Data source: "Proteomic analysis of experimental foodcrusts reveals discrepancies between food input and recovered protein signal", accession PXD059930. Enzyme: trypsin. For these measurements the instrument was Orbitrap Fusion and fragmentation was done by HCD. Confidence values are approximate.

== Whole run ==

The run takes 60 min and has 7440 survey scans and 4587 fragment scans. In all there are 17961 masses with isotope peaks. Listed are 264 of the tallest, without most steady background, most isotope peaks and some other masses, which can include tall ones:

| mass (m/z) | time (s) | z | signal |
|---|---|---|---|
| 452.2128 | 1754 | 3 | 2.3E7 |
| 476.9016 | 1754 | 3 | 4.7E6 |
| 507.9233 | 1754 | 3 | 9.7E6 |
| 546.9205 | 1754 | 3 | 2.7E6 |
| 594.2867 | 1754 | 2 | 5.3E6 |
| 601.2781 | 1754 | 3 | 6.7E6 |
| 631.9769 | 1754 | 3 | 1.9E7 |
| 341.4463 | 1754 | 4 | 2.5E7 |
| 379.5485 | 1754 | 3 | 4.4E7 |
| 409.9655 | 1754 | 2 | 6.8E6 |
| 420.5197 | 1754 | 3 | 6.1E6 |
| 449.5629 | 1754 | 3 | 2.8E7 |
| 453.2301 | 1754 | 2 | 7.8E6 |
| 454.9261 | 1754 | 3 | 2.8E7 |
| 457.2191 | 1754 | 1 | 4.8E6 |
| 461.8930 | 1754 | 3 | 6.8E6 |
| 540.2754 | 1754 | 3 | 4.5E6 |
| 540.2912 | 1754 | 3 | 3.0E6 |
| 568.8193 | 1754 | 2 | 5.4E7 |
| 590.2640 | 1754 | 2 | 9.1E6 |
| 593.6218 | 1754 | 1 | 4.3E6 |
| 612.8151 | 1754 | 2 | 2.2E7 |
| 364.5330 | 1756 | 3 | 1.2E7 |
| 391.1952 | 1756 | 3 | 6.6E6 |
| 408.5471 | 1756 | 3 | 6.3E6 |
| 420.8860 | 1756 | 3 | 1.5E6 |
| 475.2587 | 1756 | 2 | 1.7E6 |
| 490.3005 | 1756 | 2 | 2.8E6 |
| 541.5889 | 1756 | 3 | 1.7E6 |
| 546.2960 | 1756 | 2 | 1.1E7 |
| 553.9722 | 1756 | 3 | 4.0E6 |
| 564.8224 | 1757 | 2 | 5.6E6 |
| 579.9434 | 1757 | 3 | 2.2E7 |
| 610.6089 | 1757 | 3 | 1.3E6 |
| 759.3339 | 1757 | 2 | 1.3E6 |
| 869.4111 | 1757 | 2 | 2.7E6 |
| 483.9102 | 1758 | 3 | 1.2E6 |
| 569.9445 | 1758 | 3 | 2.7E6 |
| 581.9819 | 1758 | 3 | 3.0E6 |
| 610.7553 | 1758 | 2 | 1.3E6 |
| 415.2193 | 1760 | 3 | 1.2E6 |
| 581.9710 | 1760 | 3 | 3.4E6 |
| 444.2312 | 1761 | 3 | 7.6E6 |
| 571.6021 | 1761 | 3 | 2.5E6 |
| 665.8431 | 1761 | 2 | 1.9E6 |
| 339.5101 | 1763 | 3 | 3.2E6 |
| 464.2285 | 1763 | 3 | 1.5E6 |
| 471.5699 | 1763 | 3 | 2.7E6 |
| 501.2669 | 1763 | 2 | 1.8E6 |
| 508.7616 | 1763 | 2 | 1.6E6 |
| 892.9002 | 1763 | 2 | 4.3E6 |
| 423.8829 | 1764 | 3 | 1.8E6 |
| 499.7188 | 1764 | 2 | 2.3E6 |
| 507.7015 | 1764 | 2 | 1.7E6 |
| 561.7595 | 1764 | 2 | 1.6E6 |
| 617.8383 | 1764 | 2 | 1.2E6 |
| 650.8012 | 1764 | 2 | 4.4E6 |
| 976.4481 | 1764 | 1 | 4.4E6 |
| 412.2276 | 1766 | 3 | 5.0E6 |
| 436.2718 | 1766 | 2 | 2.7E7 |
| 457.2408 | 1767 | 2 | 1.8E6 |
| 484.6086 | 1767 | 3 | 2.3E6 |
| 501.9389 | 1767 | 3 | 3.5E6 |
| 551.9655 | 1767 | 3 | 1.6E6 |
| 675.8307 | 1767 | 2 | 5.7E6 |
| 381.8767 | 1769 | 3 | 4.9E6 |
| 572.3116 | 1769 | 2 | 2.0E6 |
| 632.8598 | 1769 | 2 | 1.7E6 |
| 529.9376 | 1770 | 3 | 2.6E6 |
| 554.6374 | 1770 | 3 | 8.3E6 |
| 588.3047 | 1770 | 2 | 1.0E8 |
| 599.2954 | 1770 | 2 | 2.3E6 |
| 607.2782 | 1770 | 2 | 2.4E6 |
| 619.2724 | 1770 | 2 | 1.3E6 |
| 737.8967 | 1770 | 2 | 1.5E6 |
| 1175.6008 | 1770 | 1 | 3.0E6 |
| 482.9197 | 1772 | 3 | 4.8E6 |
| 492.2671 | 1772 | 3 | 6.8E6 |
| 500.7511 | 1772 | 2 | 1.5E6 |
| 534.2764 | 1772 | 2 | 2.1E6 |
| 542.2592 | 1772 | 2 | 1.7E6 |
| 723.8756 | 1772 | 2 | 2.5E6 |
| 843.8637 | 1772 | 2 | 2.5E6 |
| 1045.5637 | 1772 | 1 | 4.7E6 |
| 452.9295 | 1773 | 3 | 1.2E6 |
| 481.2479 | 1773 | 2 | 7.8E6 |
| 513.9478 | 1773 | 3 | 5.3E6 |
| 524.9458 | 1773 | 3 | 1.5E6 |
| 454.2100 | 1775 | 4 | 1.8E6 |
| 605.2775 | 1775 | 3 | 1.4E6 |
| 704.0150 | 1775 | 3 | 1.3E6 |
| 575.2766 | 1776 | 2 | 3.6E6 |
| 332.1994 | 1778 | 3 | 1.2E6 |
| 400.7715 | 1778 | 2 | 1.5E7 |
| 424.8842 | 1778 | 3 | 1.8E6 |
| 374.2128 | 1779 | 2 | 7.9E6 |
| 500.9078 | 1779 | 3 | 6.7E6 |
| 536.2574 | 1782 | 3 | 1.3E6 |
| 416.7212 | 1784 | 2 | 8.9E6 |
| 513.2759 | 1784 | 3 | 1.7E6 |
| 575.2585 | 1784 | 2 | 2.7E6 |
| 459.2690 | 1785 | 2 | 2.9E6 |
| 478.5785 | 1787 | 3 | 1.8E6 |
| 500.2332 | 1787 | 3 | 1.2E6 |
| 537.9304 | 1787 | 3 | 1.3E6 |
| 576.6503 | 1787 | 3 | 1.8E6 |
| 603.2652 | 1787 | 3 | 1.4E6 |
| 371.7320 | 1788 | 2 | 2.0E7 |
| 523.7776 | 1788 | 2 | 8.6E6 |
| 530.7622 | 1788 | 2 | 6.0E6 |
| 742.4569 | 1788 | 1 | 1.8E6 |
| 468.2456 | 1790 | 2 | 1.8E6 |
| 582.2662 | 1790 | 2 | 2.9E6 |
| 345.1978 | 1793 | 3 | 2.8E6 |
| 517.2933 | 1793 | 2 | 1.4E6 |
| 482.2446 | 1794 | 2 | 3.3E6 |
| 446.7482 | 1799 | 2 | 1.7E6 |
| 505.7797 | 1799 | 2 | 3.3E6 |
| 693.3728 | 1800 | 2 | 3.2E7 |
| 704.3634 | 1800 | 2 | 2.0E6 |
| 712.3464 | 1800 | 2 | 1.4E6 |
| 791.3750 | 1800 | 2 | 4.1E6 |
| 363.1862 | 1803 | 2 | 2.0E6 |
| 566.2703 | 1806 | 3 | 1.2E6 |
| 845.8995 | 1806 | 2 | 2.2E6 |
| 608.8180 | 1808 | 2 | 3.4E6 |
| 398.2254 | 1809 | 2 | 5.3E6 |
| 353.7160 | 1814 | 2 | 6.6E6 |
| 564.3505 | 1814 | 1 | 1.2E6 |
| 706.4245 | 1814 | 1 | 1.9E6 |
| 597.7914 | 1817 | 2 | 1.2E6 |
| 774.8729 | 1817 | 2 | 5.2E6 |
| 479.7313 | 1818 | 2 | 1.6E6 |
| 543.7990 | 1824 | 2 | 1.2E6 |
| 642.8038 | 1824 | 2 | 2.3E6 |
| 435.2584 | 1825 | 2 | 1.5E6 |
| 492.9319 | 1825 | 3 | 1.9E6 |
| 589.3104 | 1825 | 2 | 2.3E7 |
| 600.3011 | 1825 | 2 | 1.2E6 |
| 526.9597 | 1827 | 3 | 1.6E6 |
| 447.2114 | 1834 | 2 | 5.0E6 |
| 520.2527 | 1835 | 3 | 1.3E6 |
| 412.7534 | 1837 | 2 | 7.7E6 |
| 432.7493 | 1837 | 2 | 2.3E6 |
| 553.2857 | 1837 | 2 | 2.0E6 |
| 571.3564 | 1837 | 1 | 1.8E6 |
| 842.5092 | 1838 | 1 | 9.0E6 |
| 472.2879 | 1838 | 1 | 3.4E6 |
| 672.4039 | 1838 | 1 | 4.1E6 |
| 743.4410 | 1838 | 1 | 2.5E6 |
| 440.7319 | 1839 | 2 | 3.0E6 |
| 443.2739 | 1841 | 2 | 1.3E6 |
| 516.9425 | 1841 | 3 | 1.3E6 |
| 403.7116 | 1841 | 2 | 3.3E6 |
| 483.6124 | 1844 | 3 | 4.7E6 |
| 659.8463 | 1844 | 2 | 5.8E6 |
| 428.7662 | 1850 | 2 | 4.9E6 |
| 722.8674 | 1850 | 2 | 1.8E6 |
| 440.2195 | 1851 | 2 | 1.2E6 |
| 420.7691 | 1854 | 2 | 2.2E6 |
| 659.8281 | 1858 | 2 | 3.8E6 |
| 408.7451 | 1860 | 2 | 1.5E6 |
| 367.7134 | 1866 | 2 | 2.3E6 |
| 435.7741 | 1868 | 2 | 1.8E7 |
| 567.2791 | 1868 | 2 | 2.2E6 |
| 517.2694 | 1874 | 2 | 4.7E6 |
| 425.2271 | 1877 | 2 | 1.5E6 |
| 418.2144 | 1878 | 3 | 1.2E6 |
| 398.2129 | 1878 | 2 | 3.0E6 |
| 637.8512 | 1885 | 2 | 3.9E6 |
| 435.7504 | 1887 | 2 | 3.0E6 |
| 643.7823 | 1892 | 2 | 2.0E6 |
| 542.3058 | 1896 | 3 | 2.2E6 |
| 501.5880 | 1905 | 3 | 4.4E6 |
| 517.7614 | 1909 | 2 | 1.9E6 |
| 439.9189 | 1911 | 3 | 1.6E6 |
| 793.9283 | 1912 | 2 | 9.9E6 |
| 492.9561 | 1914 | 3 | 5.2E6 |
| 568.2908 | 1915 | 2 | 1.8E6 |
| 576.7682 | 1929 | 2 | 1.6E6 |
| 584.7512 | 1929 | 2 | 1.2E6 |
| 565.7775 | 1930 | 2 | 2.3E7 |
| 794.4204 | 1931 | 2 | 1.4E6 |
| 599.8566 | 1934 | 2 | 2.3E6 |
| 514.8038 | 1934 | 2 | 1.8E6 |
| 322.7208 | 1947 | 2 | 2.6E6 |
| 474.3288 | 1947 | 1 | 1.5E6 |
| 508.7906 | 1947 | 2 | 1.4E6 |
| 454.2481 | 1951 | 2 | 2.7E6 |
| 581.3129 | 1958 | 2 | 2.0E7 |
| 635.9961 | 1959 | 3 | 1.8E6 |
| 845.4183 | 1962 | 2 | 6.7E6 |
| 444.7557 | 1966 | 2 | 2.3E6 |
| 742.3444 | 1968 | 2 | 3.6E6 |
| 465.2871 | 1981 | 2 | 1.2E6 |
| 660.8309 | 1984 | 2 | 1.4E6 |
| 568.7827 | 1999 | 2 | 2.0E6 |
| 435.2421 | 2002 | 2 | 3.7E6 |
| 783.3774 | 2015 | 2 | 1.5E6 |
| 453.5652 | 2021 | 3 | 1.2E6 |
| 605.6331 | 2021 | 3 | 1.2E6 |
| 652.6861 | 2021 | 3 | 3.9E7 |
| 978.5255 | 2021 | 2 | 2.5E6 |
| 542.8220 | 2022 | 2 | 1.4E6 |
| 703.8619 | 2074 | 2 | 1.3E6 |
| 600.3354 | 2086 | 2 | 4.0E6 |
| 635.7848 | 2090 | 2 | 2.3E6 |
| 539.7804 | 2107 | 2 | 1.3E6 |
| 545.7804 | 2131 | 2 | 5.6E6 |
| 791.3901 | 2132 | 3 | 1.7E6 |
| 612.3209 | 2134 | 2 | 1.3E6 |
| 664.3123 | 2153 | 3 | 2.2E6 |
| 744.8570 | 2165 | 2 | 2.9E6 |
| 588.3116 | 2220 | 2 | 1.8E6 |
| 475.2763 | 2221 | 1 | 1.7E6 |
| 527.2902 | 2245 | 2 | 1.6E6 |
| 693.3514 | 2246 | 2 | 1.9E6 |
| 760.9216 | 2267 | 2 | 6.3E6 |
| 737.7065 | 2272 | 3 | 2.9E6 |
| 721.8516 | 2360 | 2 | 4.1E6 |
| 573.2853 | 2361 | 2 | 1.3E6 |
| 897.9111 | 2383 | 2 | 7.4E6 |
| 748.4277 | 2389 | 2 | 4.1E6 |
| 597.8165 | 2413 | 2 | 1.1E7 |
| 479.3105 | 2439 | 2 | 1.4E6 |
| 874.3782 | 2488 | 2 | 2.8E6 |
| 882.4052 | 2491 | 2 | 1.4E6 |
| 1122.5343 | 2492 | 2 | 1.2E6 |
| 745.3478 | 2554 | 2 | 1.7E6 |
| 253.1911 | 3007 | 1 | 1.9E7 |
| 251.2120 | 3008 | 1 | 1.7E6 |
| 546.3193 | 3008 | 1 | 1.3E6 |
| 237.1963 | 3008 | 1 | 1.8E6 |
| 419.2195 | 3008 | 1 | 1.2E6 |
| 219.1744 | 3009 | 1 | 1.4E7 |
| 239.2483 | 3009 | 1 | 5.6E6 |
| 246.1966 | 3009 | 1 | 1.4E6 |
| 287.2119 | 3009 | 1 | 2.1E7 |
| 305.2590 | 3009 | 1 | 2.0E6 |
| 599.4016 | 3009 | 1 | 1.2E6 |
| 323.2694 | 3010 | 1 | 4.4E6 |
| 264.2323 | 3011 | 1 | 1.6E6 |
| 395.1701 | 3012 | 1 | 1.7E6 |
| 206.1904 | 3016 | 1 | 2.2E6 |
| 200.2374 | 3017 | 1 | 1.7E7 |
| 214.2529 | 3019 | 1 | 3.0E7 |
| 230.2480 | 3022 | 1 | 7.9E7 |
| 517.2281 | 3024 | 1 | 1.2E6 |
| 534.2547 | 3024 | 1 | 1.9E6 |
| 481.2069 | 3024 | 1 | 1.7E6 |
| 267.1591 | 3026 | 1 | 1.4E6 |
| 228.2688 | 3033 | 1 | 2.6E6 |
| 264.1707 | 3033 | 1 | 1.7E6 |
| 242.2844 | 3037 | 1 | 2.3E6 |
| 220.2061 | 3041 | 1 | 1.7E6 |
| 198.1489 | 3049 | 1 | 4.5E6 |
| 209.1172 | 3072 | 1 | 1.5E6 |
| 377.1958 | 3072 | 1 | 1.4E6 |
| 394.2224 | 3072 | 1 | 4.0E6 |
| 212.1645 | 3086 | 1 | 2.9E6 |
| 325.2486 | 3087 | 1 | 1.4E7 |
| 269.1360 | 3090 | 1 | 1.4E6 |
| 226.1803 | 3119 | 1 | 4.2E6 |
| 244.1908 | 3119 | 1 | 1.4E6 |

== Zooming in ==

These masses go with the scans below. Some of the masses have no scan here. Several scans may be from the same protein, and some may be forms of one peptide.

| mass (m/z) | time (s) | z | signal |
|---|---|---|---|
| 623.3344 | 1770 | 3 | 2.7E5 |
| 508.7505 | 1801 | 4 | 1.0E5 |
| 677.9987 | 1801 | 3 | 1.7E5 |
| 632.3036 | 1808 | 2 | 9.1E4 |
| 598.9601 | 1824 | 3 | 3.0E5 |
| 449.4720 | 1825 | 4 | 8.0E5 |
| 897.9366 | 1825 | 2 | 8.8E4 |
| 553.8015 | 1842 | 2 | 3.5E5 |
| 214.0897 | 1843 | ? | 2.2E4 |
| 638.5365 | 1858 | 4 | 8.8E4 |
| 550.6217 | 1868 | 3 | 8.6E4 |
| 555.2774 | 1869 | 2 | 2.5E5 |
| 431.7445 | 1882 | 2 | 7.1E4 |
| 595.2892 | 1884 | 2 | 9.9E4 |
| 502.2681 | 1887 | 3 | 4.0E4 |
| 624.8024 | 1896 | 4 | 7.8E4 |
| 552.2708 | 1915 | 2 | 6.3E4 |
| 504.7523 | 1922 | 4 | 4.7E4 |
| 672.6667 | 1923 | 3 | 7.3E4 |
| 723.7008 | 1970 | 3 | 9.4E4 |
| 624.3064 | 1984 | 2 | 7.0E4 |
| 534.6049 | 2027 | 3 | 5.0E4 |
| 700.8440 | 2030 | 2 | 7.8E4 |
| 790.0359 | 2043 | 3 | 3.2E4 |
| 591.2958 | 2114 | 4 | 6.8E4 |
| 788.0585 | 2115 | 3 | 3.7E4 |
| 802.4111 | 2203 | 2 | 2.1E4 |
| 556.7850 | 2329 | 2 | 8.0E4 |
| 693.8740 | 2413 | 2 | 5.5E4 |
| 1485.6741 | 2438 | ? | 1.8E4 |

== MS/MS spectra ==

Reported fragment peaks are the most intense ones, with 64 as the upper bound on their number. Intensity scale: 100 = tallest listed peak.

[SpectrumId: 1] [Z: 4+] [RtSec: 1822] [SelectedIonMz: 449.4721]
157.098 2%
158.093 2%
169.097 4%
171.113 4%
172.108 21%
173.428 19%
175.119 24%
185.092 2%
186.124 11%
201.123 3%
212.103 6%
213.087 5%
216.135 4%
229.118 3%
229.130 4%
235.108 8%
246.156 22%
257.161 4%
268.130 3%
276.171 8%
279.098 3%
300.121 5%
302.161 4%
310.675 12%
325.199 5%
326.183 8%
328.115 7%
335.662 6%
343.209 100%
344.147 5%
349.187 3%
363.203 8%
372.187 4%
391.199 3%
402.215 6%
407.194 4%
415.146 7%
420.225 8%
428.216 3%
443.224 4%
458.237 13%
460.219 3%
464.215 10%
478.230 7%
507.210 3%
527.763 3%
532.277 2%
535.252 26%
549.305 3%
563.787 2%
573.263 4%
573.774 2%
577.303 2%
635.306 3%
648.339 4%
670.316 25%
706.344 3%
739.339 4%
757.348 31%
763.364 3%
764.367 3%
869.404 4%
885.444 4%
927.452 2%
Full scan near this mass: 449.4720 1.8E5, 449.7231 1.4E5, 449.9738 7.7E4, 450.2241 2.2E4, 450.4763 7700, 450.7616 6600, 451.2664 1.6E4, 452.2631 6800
Assignment: AGKYDLDFKSPDDPAR
Confidence in the match: 99%
Not ruled out: none found
Assignments:
mz,ion
157.098,int SP-CO
158.093,y1-NH3
169.097,int PA
172.108,y3++
175.119,y1
185.092,int SP
186.124,int GK
201.123,int DL-CO
213.087,int PD
216.135,int KS
229.118,int DL
229.130,y2-NH3
246.156,y2
257.161,b3
268.130,b5++
276.171,int FK
279.098,int YD
300.121,int SPD
325.199,y3-H2O
326.183,y3-NH3
328.115,int PDD
335.662,y6++
343.209,y3
344.147,int DLD
349.187,int GKY
363.203,int FKS
391.199,int DFK
402.215,b4-H2O
407.194,int KYD
415.146,int SPDD
420.225,b4
428.216,int KSPD
443.224,y8++
458.237,y4
464.215,int GKYD
478.230,int DFKS
507.210,int YDLD
535.252,b5
573.263,y5
648.339,b6
670.316,y6
739.339,y7-H2O
757.348,y7
763.364,b7
885.444,y8

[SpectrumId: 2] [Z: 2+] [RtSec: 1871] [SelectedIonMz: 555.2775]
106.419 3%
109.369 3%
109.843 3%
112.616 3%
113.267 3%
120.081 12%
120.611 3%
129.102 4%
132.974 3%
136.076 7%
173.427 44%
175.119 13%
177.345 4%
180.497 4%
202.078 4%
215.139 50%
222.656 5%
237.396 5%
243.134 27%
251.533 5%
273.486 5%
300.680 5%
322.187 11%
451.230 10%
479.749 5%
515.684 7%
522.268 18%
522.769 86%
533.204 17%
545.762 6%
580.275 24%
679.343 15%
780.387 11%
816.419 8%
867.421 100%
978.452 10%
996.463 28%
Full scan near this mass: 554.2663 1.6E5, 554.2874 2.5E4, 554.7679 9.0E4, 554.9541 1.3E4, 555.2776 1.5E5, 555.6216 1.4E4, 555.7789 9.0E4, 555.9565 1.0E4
Assignment: IESTVEEFR
Confidence in the match: 99%
Not ruled out: none found
Assignments:
mz,ion
120.081,immonium F
175.119,y1
215.139,a2
243.134,b2
322.187,y2
451.230,y3
580.275,y4
679.343,y5
780.387,y6
867.421,y7
978.452,y8-H2O
996.463,y8

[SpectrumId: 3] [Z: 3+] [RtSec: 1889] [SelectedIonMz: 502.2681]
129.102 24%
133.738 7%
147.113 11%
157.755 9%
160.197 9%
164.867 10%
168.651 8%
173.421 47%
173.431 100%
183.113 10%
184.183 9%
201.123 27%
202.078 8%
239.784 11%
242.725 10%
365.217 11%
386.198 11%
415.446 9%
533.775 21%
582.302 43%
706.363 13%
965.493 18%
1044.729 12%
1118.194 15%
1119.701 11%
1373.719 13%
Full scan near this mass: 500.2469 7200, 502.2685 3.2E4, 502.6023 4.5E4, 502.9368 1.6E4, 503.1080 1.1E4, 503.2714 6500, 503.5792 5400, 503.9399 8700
Assignment: EVIPTDKEEVAFK
Confidence in the match: 90%
Not ruled out: none found
Assignments:
mz,ion
129.102,y1-H2O
147.113,y1
183.113,y3++
201.123,a2
365.217,y3
533.775,y9++
582.302,y10++
965.493,y8

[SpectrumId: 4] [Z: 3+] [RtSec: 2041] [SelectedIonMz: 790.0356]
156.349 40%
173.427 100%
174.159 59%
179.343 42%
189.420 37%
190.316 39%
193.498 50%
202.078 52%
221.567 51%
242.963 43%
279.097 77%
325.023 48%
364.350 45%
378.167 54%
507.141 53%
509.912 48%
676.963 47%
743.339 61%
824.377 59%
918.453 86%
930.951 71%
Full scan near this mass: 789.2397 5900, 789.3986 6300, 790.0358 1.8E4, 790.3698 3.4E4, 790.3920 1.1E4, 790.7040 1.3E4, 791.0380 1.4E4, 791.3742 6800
Assignment: YDVMVLYYHEHPGTDSVSQK
Confidence in the match: 60%
Not ruled out: something else, 40%
Assignments:
mz,ion
279.097,b2
378.167,b3
824.377,y14++
918.453,y9

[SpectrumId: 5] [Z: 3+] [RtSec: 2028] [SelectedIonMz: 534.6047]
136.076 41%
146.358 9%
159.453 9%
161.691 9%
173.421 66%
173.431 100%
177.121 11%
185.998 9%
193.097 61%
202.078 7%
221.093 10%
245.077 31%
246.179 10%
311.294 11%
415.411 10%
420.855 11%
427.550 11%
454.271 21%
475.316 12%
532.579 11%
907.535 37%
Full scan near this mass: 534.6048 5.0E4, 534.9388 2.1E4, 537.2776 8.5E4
Assignment: GYDEMVPHQISVVK
Confidence in the match: 60%
Not ruled out: something else, 40%
Assignments:
mz,ion
136.076,immonium Y
193.097,a2
221.093,b2
246.179,y2
454.271,y8++
907.535,y8

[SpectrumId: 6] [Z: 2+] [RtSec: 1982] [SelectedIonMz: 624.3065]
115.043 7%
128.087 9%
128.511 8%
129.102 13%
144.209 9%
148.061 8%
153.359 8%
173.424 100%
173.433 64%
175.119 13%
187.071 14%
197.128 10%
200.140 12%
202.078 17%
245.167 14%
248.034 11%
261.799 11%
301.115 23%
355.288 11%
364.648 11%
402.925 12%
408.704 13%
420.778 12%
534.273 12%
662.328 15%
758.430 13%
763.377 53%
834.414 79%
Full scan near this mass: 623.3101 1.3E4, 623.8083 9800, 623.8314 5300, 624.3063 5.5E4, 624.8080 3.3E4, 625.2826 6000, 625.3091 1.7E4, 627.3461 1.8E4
Assignment: ADNLATQDLMR
Confidence in the match: 99%
Not ruled out: none found
Assignments:
mz,ion
175.119,y1
187.071,b2
301.115,b3
408.704,y7-H2O++
534.273,y4
662.328,y5
763.377,y6
834.414,y7

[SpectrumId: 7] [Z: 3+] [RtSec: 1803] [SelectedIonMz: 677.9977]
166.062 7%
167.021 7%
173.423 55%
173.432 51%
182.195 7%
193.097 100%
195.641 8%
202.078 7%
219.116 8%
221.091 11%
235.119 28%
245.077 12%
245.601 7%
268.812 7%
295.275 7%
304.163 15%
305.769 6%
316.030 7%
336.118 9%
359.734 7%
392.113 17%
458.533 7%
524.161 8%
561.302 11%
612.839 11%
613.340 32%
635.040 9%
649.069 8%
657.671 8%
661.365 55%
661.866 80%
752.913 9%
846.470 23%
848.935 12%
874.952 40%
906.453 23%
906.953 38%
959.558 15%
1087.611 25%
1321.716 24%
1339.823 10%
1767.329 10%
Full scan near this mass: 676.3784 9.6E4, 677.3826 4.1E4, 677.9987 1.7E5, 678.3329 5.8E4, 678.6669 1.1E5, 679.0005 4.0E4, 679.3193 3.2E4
Assignment: GYDEM(+15.99)VPHQISVVKEER
Confidence in the match: 99%
Not ruled out: none found
Assignments:
mz,ion
193.097,a2
221.091,b2
304.163,y2
336.118,b3
392.113,int DEM(+15.99)
561.302,y4
612.839,y10++
661.365,y11++
661.866,y11++ M+1
846.470,y7
848.935,y14++
906.453,y15++
906.953,y15++ M+1
959.558,y8
1087.611,y9
1321.716,y11

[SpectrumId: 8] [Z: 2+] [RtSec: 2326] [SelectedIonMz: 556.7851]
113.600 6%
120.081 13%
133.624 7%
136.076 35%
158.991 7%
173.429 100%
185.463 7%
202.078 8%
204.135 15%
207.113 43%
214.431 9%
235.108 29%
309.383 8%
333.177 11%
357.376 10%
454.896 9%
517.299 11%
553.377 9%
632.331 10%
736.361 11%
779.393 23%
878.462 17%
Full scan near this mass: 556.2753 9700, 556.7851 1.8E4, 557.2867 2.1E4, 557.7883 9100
Assignment: YAVFDLAEGK
Confidence in the match: 99%
Not ruled out: none found
Assignments:
mz,ion
120.081,immonium F
136.076,immonium Y
204.135,y2
207.113,a2
235.108,b2
333.177,y3
517.299,y5
632.331,y6
779.393,y7
878.462,y8

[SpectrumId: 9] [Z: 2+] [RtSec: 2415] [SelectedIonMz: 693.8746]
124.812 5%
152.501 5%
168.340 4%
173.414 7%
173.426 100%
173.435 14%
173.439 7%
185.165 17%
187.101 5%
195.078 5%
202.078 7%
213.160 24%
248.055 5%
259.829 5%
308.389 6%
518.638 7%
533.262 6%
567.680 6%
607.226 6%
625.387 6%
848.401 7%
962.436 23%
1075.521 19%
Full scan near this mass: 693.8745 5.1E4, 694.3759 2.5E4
Assignment: VLVLNDMEQLGR
Confidence in the match: 90%
Not ruled out: none found
Assignments:
mz,ion
185.165,a2
213.160,b2
848.401,y7
962.436,y8
1075.521,y9

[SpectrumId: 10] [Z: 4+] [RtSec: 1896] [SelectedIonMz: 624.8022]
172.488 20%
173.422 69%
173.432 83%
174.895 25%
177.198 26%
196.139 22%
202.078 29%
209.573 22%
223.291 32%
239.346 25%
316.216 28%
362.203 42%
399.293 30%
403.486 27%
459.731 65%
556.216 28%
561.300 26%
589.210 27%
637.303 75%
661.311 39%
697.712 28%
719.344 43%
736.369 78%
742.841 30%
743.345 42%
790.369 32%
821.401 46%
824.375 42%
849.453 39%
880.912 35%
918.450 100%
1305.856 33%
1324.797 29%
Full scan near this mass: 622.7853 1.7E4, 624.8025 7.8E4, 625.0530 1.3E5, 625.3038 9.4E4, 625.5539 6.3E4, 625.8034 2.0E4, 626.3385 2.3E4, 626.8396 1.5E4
Assignment: KYDVMVLYYHEHPGTDSVSQK
Confidence in the match: 90%
Not ruled out: none found
Assignments:
mz,ion
362.203,y3
459.731,y9++
637.303,b5
661.311,y12++
719.344,b6-NH3
736.369,b6
742.841,y13++
743.345,y13++ M+1
821.401,y8
824.375,y14++
849.453,b7
880.912,y15++
918.450,y9

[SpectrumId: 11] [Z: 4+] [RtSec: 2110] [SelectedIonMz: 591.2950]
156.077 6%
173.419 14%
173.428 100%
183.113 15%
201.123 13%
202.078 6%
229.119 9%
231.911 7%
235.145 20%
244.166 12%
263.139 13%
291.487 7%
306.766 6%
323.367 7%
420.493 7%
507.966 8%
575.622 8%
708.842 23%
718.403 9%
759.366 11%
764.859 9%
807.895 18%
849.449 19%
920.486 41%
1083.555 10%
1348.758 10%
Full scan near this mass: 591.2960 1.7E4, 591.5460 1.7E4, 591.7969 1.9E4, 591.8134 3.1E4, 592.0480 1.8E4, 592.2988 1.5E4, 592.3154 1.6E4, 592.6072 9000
Assignment: EVIDYKPTPFVEHDFTEAPK
Confidence in the match: 90%
Not ruled out: none found
Assignments:
mz,ion
201.123,a2
229.119,b2
244.166,y2
708.842,y12++
759.366,y13++
807.895,y14++

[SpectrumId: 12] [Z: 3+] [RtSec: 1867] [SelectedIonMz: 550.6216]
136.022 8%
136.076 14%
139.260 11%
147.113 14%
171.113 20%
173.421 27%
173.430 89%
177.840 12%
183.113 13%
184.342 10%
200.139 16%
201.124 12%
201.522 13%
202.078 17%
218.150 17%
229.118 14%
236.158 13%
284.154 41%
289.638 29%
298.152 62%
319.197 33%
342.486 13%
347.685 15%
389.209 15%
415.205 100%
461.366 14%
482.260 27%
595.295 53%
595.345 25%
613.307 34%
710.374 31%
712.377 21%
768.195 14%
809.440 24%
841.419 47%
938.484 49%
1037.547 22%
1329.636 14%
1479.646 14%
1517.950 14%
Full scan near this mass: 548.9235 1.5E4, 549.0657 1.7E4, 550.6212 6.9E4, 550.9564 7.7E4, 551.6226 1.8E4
Assignment: SRGNPTVEVDLYTAK
Confidence in the match: 99%
Not ruled out: none found
Assignments:
mz,ion
136.076,immonium Y
147.113,y1
200.139,y2-H2O
201.124,y2-NH3
218.150,y2
229.118,int VE
298.152,b6-H2O++
319.197,y3
347.685,b7-H2O++
415.205,b4
482.260,y4
595.295,b6-H2O
595.345,y5
613.307,b6
710.374,y6
712.377,b7
809.440,y7
841.419,b8
938.484,y8
1037.547,y9

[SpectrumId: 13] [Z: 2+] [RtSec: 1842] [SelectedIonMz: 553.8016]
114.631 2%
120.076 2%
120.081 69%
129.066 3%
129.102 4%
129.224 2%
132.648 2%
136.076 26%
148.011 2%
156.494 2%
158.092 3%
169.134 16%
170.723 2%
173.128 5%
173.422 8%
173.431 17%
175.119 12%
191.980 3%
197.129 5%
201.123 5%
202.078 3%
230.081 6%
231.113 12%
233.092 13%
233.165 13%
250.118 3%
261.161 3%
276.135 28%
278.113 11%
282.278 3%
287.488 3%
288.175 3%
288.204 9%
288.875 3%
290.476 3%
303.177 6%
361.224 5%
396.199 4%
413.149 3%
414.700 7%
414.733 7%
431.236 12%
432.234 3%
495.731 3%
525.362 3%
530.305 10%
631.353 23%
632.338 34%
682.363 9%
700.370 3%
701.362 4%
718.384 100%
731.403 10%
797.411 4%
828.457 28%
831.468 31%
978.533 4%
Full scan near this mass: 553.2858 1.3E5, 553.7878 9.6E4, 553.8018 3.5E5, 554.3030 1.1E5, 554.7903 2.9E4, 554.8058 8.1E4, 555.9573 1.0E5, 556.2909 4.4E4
Assignment: GAFISTVQQR
Confidence in the match: 99%
Not ruled out: none found
Assignments:
mz,ion
120.081,immonium F
129.066,b2
158.092,y1-NH3
173.128,int IS-CO
175.119,y1
201.123,int IS
233.165,int FI-CO
261.161,int FI
276.135,b3
303.177,y2
431.236,y3
530.305,y4
631.353,y5
700.370,y6-H2O
701.362,y6-NH3
718.384,y6
831.468,y7
978.533,y8

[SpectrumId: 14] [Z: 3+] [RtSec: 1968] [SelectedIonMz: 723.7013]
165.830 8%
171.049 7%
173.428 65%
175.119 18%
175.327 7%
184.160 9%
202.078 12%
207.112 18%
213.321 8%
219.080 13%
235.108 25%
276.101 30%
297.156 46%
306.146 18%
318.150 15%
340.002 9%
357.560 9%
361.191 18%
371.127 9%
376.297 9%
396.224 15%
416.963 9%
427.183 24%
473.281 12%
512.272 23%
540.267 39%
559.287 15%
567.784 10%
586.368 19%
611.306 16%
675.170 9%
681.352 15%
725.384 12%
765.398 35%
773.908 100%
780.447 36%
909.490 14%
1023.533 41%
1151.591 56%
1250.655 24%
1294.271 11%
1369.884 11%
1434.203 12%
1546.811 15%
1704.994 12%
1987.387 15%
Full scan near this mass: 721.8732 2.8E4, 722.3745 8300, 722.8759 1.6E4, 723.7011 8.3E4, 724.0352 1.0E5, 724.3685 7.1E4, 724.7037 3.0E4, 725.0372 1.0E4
Assignment: YAAM(+15.99)GLPAQVQNEGHLNAIR
Confidence in the match: 99%
Not ruled out: none found
Assignments:
mz,ion
175.119,y1
207.112,a2
219.080,int AM(+15.99)
235.108,b2
276.101,int AM(+15.99)G
297.156,int PAQ
306.146,b3
318.150,int M(+15.99)GL
396.224,int PAQV
473.281,y4
512.272,y9++
559.287,b6-CH4SO
567.784,y10-NH3++
586.368,y5
681.352,y12-NH3++
725.384,y13++
765.398,y14-NH3++
773.908,y14++
780.447,y7
909.490,y8
1023.533,y9
1151.591,y10
1250.655,y11
1546.811,y14

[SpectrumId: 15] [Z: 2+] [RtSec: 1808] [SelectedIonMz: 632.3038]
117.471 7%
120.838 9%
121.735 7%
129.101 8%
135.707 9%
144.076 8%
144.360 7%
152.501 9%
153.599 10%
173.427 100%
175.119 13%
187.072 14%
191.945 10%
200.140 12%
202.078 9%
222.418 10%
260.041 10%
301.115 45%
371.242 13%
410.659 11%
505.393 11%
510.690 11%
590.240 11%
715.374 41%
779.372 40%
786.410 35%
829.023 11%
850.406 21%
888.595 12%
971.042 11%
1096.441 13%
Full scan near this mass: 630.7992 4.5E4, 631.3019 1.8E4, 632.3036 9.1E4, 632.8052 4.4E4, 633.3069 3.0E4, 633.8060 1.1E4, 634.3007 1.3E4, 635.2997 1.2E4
Relative to scan 6, this peptide measures about 15.99 Da heavier. The peaks in common include scan 6's b2, b3 and y1. Shifted by that mass: that scan's y6 to 779.372, y7 to 850.406.
Assignment: ADNLATQDLM(+15.99)R
Confidence in the match: 99%
Not ruled out: none found
Assignments:
mz,ion
175.119,y1
187.072,b2
301.115,b3
371.242,y3-CH4SO
715.374,y6-CH4SO
779.372,y6
786.410,y7-CH4SO
850.406,y7

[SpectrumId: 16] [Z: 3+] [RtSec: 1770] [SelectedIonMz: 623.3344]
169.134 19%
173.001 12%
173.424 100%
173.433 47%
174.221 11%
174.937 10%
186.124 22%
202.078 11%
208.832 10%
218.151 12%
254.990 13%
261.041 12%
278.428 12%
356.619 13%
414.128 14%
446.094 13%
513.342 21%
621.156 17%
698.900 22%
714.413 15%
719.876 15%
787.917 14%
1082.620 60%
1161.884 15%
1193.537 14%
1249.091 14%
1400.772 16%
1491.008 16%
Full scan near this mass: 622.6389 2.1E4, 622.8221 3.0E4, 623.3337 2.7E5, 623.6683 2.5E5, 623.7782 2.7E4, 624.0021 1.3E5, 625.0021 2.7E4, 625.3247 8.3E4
Assignment: AANSEGAGKPSLASNPVVAK
Confidence in the match: 60%
Not ruled out: something else, 40%
Assignments:
mz,ion
218.151,y2
513.342,y5
714.413,y7
1082.620,y11

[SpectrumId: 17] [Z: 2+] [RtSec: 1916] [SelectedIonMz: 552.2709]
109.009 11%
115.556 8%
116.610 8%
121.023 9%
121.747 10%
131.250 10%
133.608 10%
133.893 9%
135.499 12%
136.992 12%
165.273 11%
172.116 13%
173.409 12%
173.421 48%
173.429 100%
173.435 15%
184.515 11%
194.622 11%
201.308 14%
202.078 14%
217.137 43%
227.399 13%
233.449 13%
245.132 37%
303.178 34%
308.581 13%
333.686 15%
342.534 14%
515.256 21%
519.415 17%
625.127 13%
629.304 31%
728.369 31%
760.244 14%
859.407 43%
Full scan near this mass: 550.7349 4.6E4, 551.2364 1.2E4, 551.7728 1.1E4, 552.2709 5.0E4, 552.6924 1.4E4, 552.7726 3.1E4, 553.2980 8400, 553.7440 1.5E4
Assignment: MLMVNPDQR
Confidence in the match: 99%
Not ruled out: none found
Assignments:
mz,ion
217.137,a2
245.132,b2
303.178,y2
515.256,y4
629.304,y5
728.369,y6
859.407,y7

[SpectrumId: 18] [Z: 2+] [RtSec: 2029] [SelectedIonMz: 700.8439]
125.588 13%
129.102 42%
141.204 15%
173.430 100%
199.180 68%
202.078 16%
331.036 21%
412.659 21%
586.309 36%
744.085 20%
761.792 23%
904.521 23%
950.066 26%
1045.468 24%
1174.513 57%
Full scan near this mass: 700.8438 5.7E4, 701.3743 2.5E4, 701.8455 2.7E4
Assignment: LIEDTQDWQPR
Confidence in the match: 90%
Not ruled out: none found
Assignments:
mz,ion
199.180,a2
586.309,y4
1045.468,y8
1174.513,y9

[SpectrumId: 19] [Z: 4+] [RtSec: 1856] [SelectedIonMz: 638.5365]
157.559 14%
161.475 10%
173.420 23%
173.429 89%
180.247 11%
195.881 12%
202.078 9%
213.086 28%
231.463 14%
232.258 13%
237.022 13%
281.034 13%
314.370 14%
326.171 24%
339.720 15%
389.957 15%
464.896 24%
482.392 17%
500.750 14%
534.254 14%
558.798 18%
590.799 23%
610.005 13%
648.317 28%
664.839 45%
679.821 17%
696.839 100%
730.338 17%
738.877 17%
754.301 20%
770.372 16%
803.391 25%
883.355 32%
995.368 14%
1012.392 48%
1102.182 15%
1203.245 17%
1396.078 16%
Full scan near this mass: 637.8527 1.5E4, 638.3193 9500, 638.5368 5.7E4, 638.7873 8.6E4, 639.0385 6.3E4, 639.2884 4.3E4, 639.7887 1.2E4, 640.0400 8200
Assignment: M(+15.99)KFSDEEEFPDLSLHNNHM(+15.99)AK
Confidence in the match: 90%
Not ruled out: none found
Assignments:
mz,ion
326.171,int PDL
464.896,y12+++
534.254,y9++
558.798,y10-CH4SO++
590.799,y10++
648.317,y11++
664.839,y12-CH4SO++
696.839,y12++
730.338,y6
754.301,b6
770.372,y13++
803.391,y7-CH4SO
883.355,b7
995.368,b8-NH3
1012.392,b8

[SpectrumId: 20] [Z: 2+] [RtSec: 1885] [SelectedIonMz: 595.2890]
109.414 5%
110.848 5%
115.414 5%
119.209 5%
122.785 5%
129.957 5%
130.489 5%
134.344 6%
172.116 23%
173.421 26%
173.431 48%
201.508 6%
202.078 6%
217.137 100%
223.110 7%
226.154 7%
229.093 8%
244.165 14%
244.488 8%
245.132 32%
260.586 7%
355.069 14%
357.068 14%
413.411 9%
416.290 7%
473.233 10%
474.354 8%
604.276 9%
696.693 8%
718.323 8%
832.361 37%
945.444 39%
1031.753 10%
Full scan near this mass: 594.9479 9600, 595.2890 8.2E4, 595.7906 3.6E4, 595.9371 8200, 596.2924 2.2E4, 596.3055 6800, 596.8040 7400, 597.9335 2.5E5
Assignment: MILNNMDNPK
Confidence in the match: 99%
Not ruled out: none found
Assignments:
mz,ion
217.137,a2
226.154,y2-H2O
229.093,int NN
244.165,y2
245.132,b2
473.233,y4
604.276,y5
718.323,y6
832.361,b7
945.444,y8

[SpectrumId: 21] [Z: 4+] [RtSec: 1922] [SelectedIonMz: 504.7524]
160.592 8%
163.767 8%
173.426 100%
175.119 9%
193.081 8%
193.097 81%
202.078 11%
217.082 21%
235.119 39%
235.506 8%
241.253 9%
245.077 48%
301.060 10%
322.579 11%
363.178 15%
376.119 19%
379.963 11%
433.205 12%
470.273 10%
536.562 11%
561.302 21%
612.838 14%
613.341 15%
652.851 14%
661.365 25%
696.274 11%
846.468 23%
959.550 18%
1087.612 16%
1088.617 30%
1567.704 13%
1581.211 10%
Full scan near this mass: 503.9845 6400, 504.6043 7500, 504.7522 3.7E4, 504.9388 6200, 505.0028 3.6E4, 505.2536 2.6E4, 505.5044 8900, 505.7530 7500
Compared with scan 7, this peptide measures about 15.99 Da lighter. Shared peaks include that scan's y4, y7, y8, y9, y10++ and y11++.
Assignment: GYDEMVPHQISVVKEER
Confidence in the match: 99%
Not ruled out: none found
Assignments:
mz,ion
175.119,y1
193.097,a2
363.178,int PHQ
376.119,int DEM
433.205,y3
561.302,y4
612.838,y10++
613.341,y10++ M+1
652.851,y11-NH3++
661.365,y11++
846.468,y7
959.550,y8
1087.612,y9

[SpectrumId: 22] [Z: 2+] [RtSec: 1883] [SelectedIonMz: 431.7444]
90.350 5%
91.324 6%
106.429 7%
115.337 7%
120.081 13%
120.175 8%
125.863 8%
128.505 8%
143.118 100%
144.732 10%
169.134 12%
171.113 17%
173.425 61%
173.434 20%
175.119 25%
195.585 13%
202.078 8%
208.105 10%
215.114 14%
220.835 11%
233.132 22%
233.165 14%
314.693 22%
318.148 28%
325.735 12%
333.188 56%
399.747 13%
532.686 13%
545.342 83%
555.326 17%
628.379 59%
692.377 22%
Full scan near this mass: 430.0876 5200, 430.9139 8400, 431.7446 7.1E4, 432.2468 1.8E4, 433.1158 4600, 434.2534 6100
Assignment: GLM(+15.99)LVTGR
Confidence in the match: 60%
Not ruled out: something else, 40%
Assignments:
mz,ion
143.118,a2
171.113,b2
175.119,y1
215.114,y2-NH3
318.148,b3
333.188,y3
399.747,parent-CH4SO++
545.342,y5
628.379,y6-CH4SO
692.377,y6

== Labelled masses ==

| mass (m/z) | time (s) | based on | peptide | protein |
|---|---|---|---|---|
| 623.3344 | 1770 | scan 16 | AANSEGAGKPSLASNPVVAK (uncertain) | a variant or close relative of Myomesin-2 isoform X1 (A0A1S3Q6Z0), if the peptide is right |
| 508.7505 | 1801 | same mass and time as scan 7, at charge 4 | GYDEM(+15.99)VPHQISVVKEER | Glycogen debranching enzyme (A0A1S3QZX8) |
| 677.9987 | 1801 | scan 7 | GYDEM(+15.99)VPHQISVVKEER | Glycogen debranching enzyme (A0A1S3QZX8) |
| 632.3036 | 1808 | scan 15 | ADNLATQDLM(+15.99)R | Sarcalumenin isoform X1 (A0ABM3EKJ1) |
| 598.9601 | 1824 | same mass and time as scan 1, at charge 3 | AGKYDLDFKSPDDPAR | ENO3 |
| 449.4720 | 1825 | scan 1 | AGKYDLDFKSPDDPAR | ENO3 |
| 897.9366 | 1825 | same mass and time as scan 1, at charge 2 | AGKYDLDFKSPDDPAR | ENO3 |
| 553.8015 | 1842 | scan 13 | GAFISTVQQR | Malate dehydrogenase (A0ABM3DG60) |
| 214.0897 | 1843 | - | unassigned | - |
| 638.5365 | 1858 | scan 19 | M(+15.99)KFSDEEEFPDLSLHNNHM(+15.99)AK | ckm1 |
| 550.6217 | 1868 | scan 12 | SRGNPTVEVDLYTAK | ENO3 |
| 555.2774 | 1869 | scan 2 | IESTVEEFR | Glycogen debranching enzyme (A0A1S3QZX8) |
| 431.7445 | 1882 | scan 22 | GLM(+15.99)LVTGR (uncertain) | Glycogen debranching enzyme (A0A1S3QZX8), if the peptide is right |
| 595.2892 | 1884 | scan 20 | MILNNMDNPK | Myosin binding protein H-like isoform X1 (A0ABM3DQ81) |
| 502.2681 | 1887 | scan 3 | EVIPTDKEEVAFK | Malate dehydrogenase (A0ABM3DG60) |
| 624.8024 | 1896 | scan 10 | KYDVMVLYYHEHPGTDSVSQK | Calsequestrin (A0A1S3R5J0) |
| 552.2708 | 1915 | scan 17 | MLMVNPDQR | phosphorylase kinase (A0A1S3NSQ1) |
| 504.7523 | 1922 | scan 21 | GYDEMVPHQISVVKEER | Glycogen debranching enzyme (A0A1S3QZX8) |
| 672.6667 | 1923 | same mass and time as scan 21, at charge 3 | GYDEMVPHQISVVKEER | Glycogen debranching enzyme (A0A1S3QZX8) |
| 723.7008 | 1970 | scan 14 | YAAM(+15.99)GLPAQVQNEGHLNAIR | Glycogen debranching enzyme (A0A1S3QZX8) |
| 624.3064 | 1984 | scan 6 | ADNLATQDLMR | Sarcalumenin isoform X1 (A0ABM3EKJ1) |
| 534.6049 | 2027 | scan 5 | GYDEMVPHQISVVK (uncertain) | Glycogen debranching enzyme (A0A1S3QZX8), if the peptide is right |
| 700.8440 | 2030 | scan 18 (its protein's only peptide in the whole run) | LIEDTQDWQPR | pdlim7 (rests on one peptide) |
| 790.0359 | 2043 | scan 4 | YDVMVLYYHEHPGTDSVSQK (uncertain) | Calsequestrin (A0A1S3R5J0), if the peptide is right |
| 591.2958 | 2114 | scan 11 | EVIDYKPTPFVEHDFTEAPK | Myosin binding protein H-like isoform X1 (A0ABM3DQ81) |
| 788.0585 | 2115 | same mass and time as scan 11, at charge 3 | EVIDYKPTPFVEHDFTEAPK | Myosin binding protein H-like isoform X1 (A0ABM3DQ81) |
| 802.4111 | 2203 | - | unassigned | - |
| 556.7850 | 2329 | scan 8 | YAVFDLAEGK | Myomesin-2 isoform X1 (A0A1S3Q6Z0) |
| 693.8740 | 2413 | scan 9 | VLVLNDMEQLGR | Glycogen debranching enzyme (A0A1S3QZX8) |
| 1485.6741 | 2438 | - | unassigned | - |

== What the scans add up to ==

- Scans 1 and 12: 2 peptides of Beta-enolase (ENO3, B5DGQ7, Salmo salar). These scans cover residues 14-28 and 254-269 of its 434 residues.
- Scans 2, 7, 9, 14 and 21: 4 peptides of Glycogen debranching enzyme (LOC106599117, A0A1S3QZX8, Salmo salar). These scans cover residues 10-21, 268-287, 308-316 and 662-678 of its 1538 residues. Scans 5 and 22 may belong here too.
- Scans 3 and 13: 2 peptides of Malate dehydrogenase (LOC106577388, A0ABM3DG60, Salmo salar). These scans cover residues 22-34 and 176-185 of its 288 residues.
- Scans 11 and 20: 2 peptides of Myosin binding protein H-like isoform X1 (LOC100194559, A0ABM3DQ81, Salmo salar). These scans cover residues 405-424 and 461-470 of its 529 residues.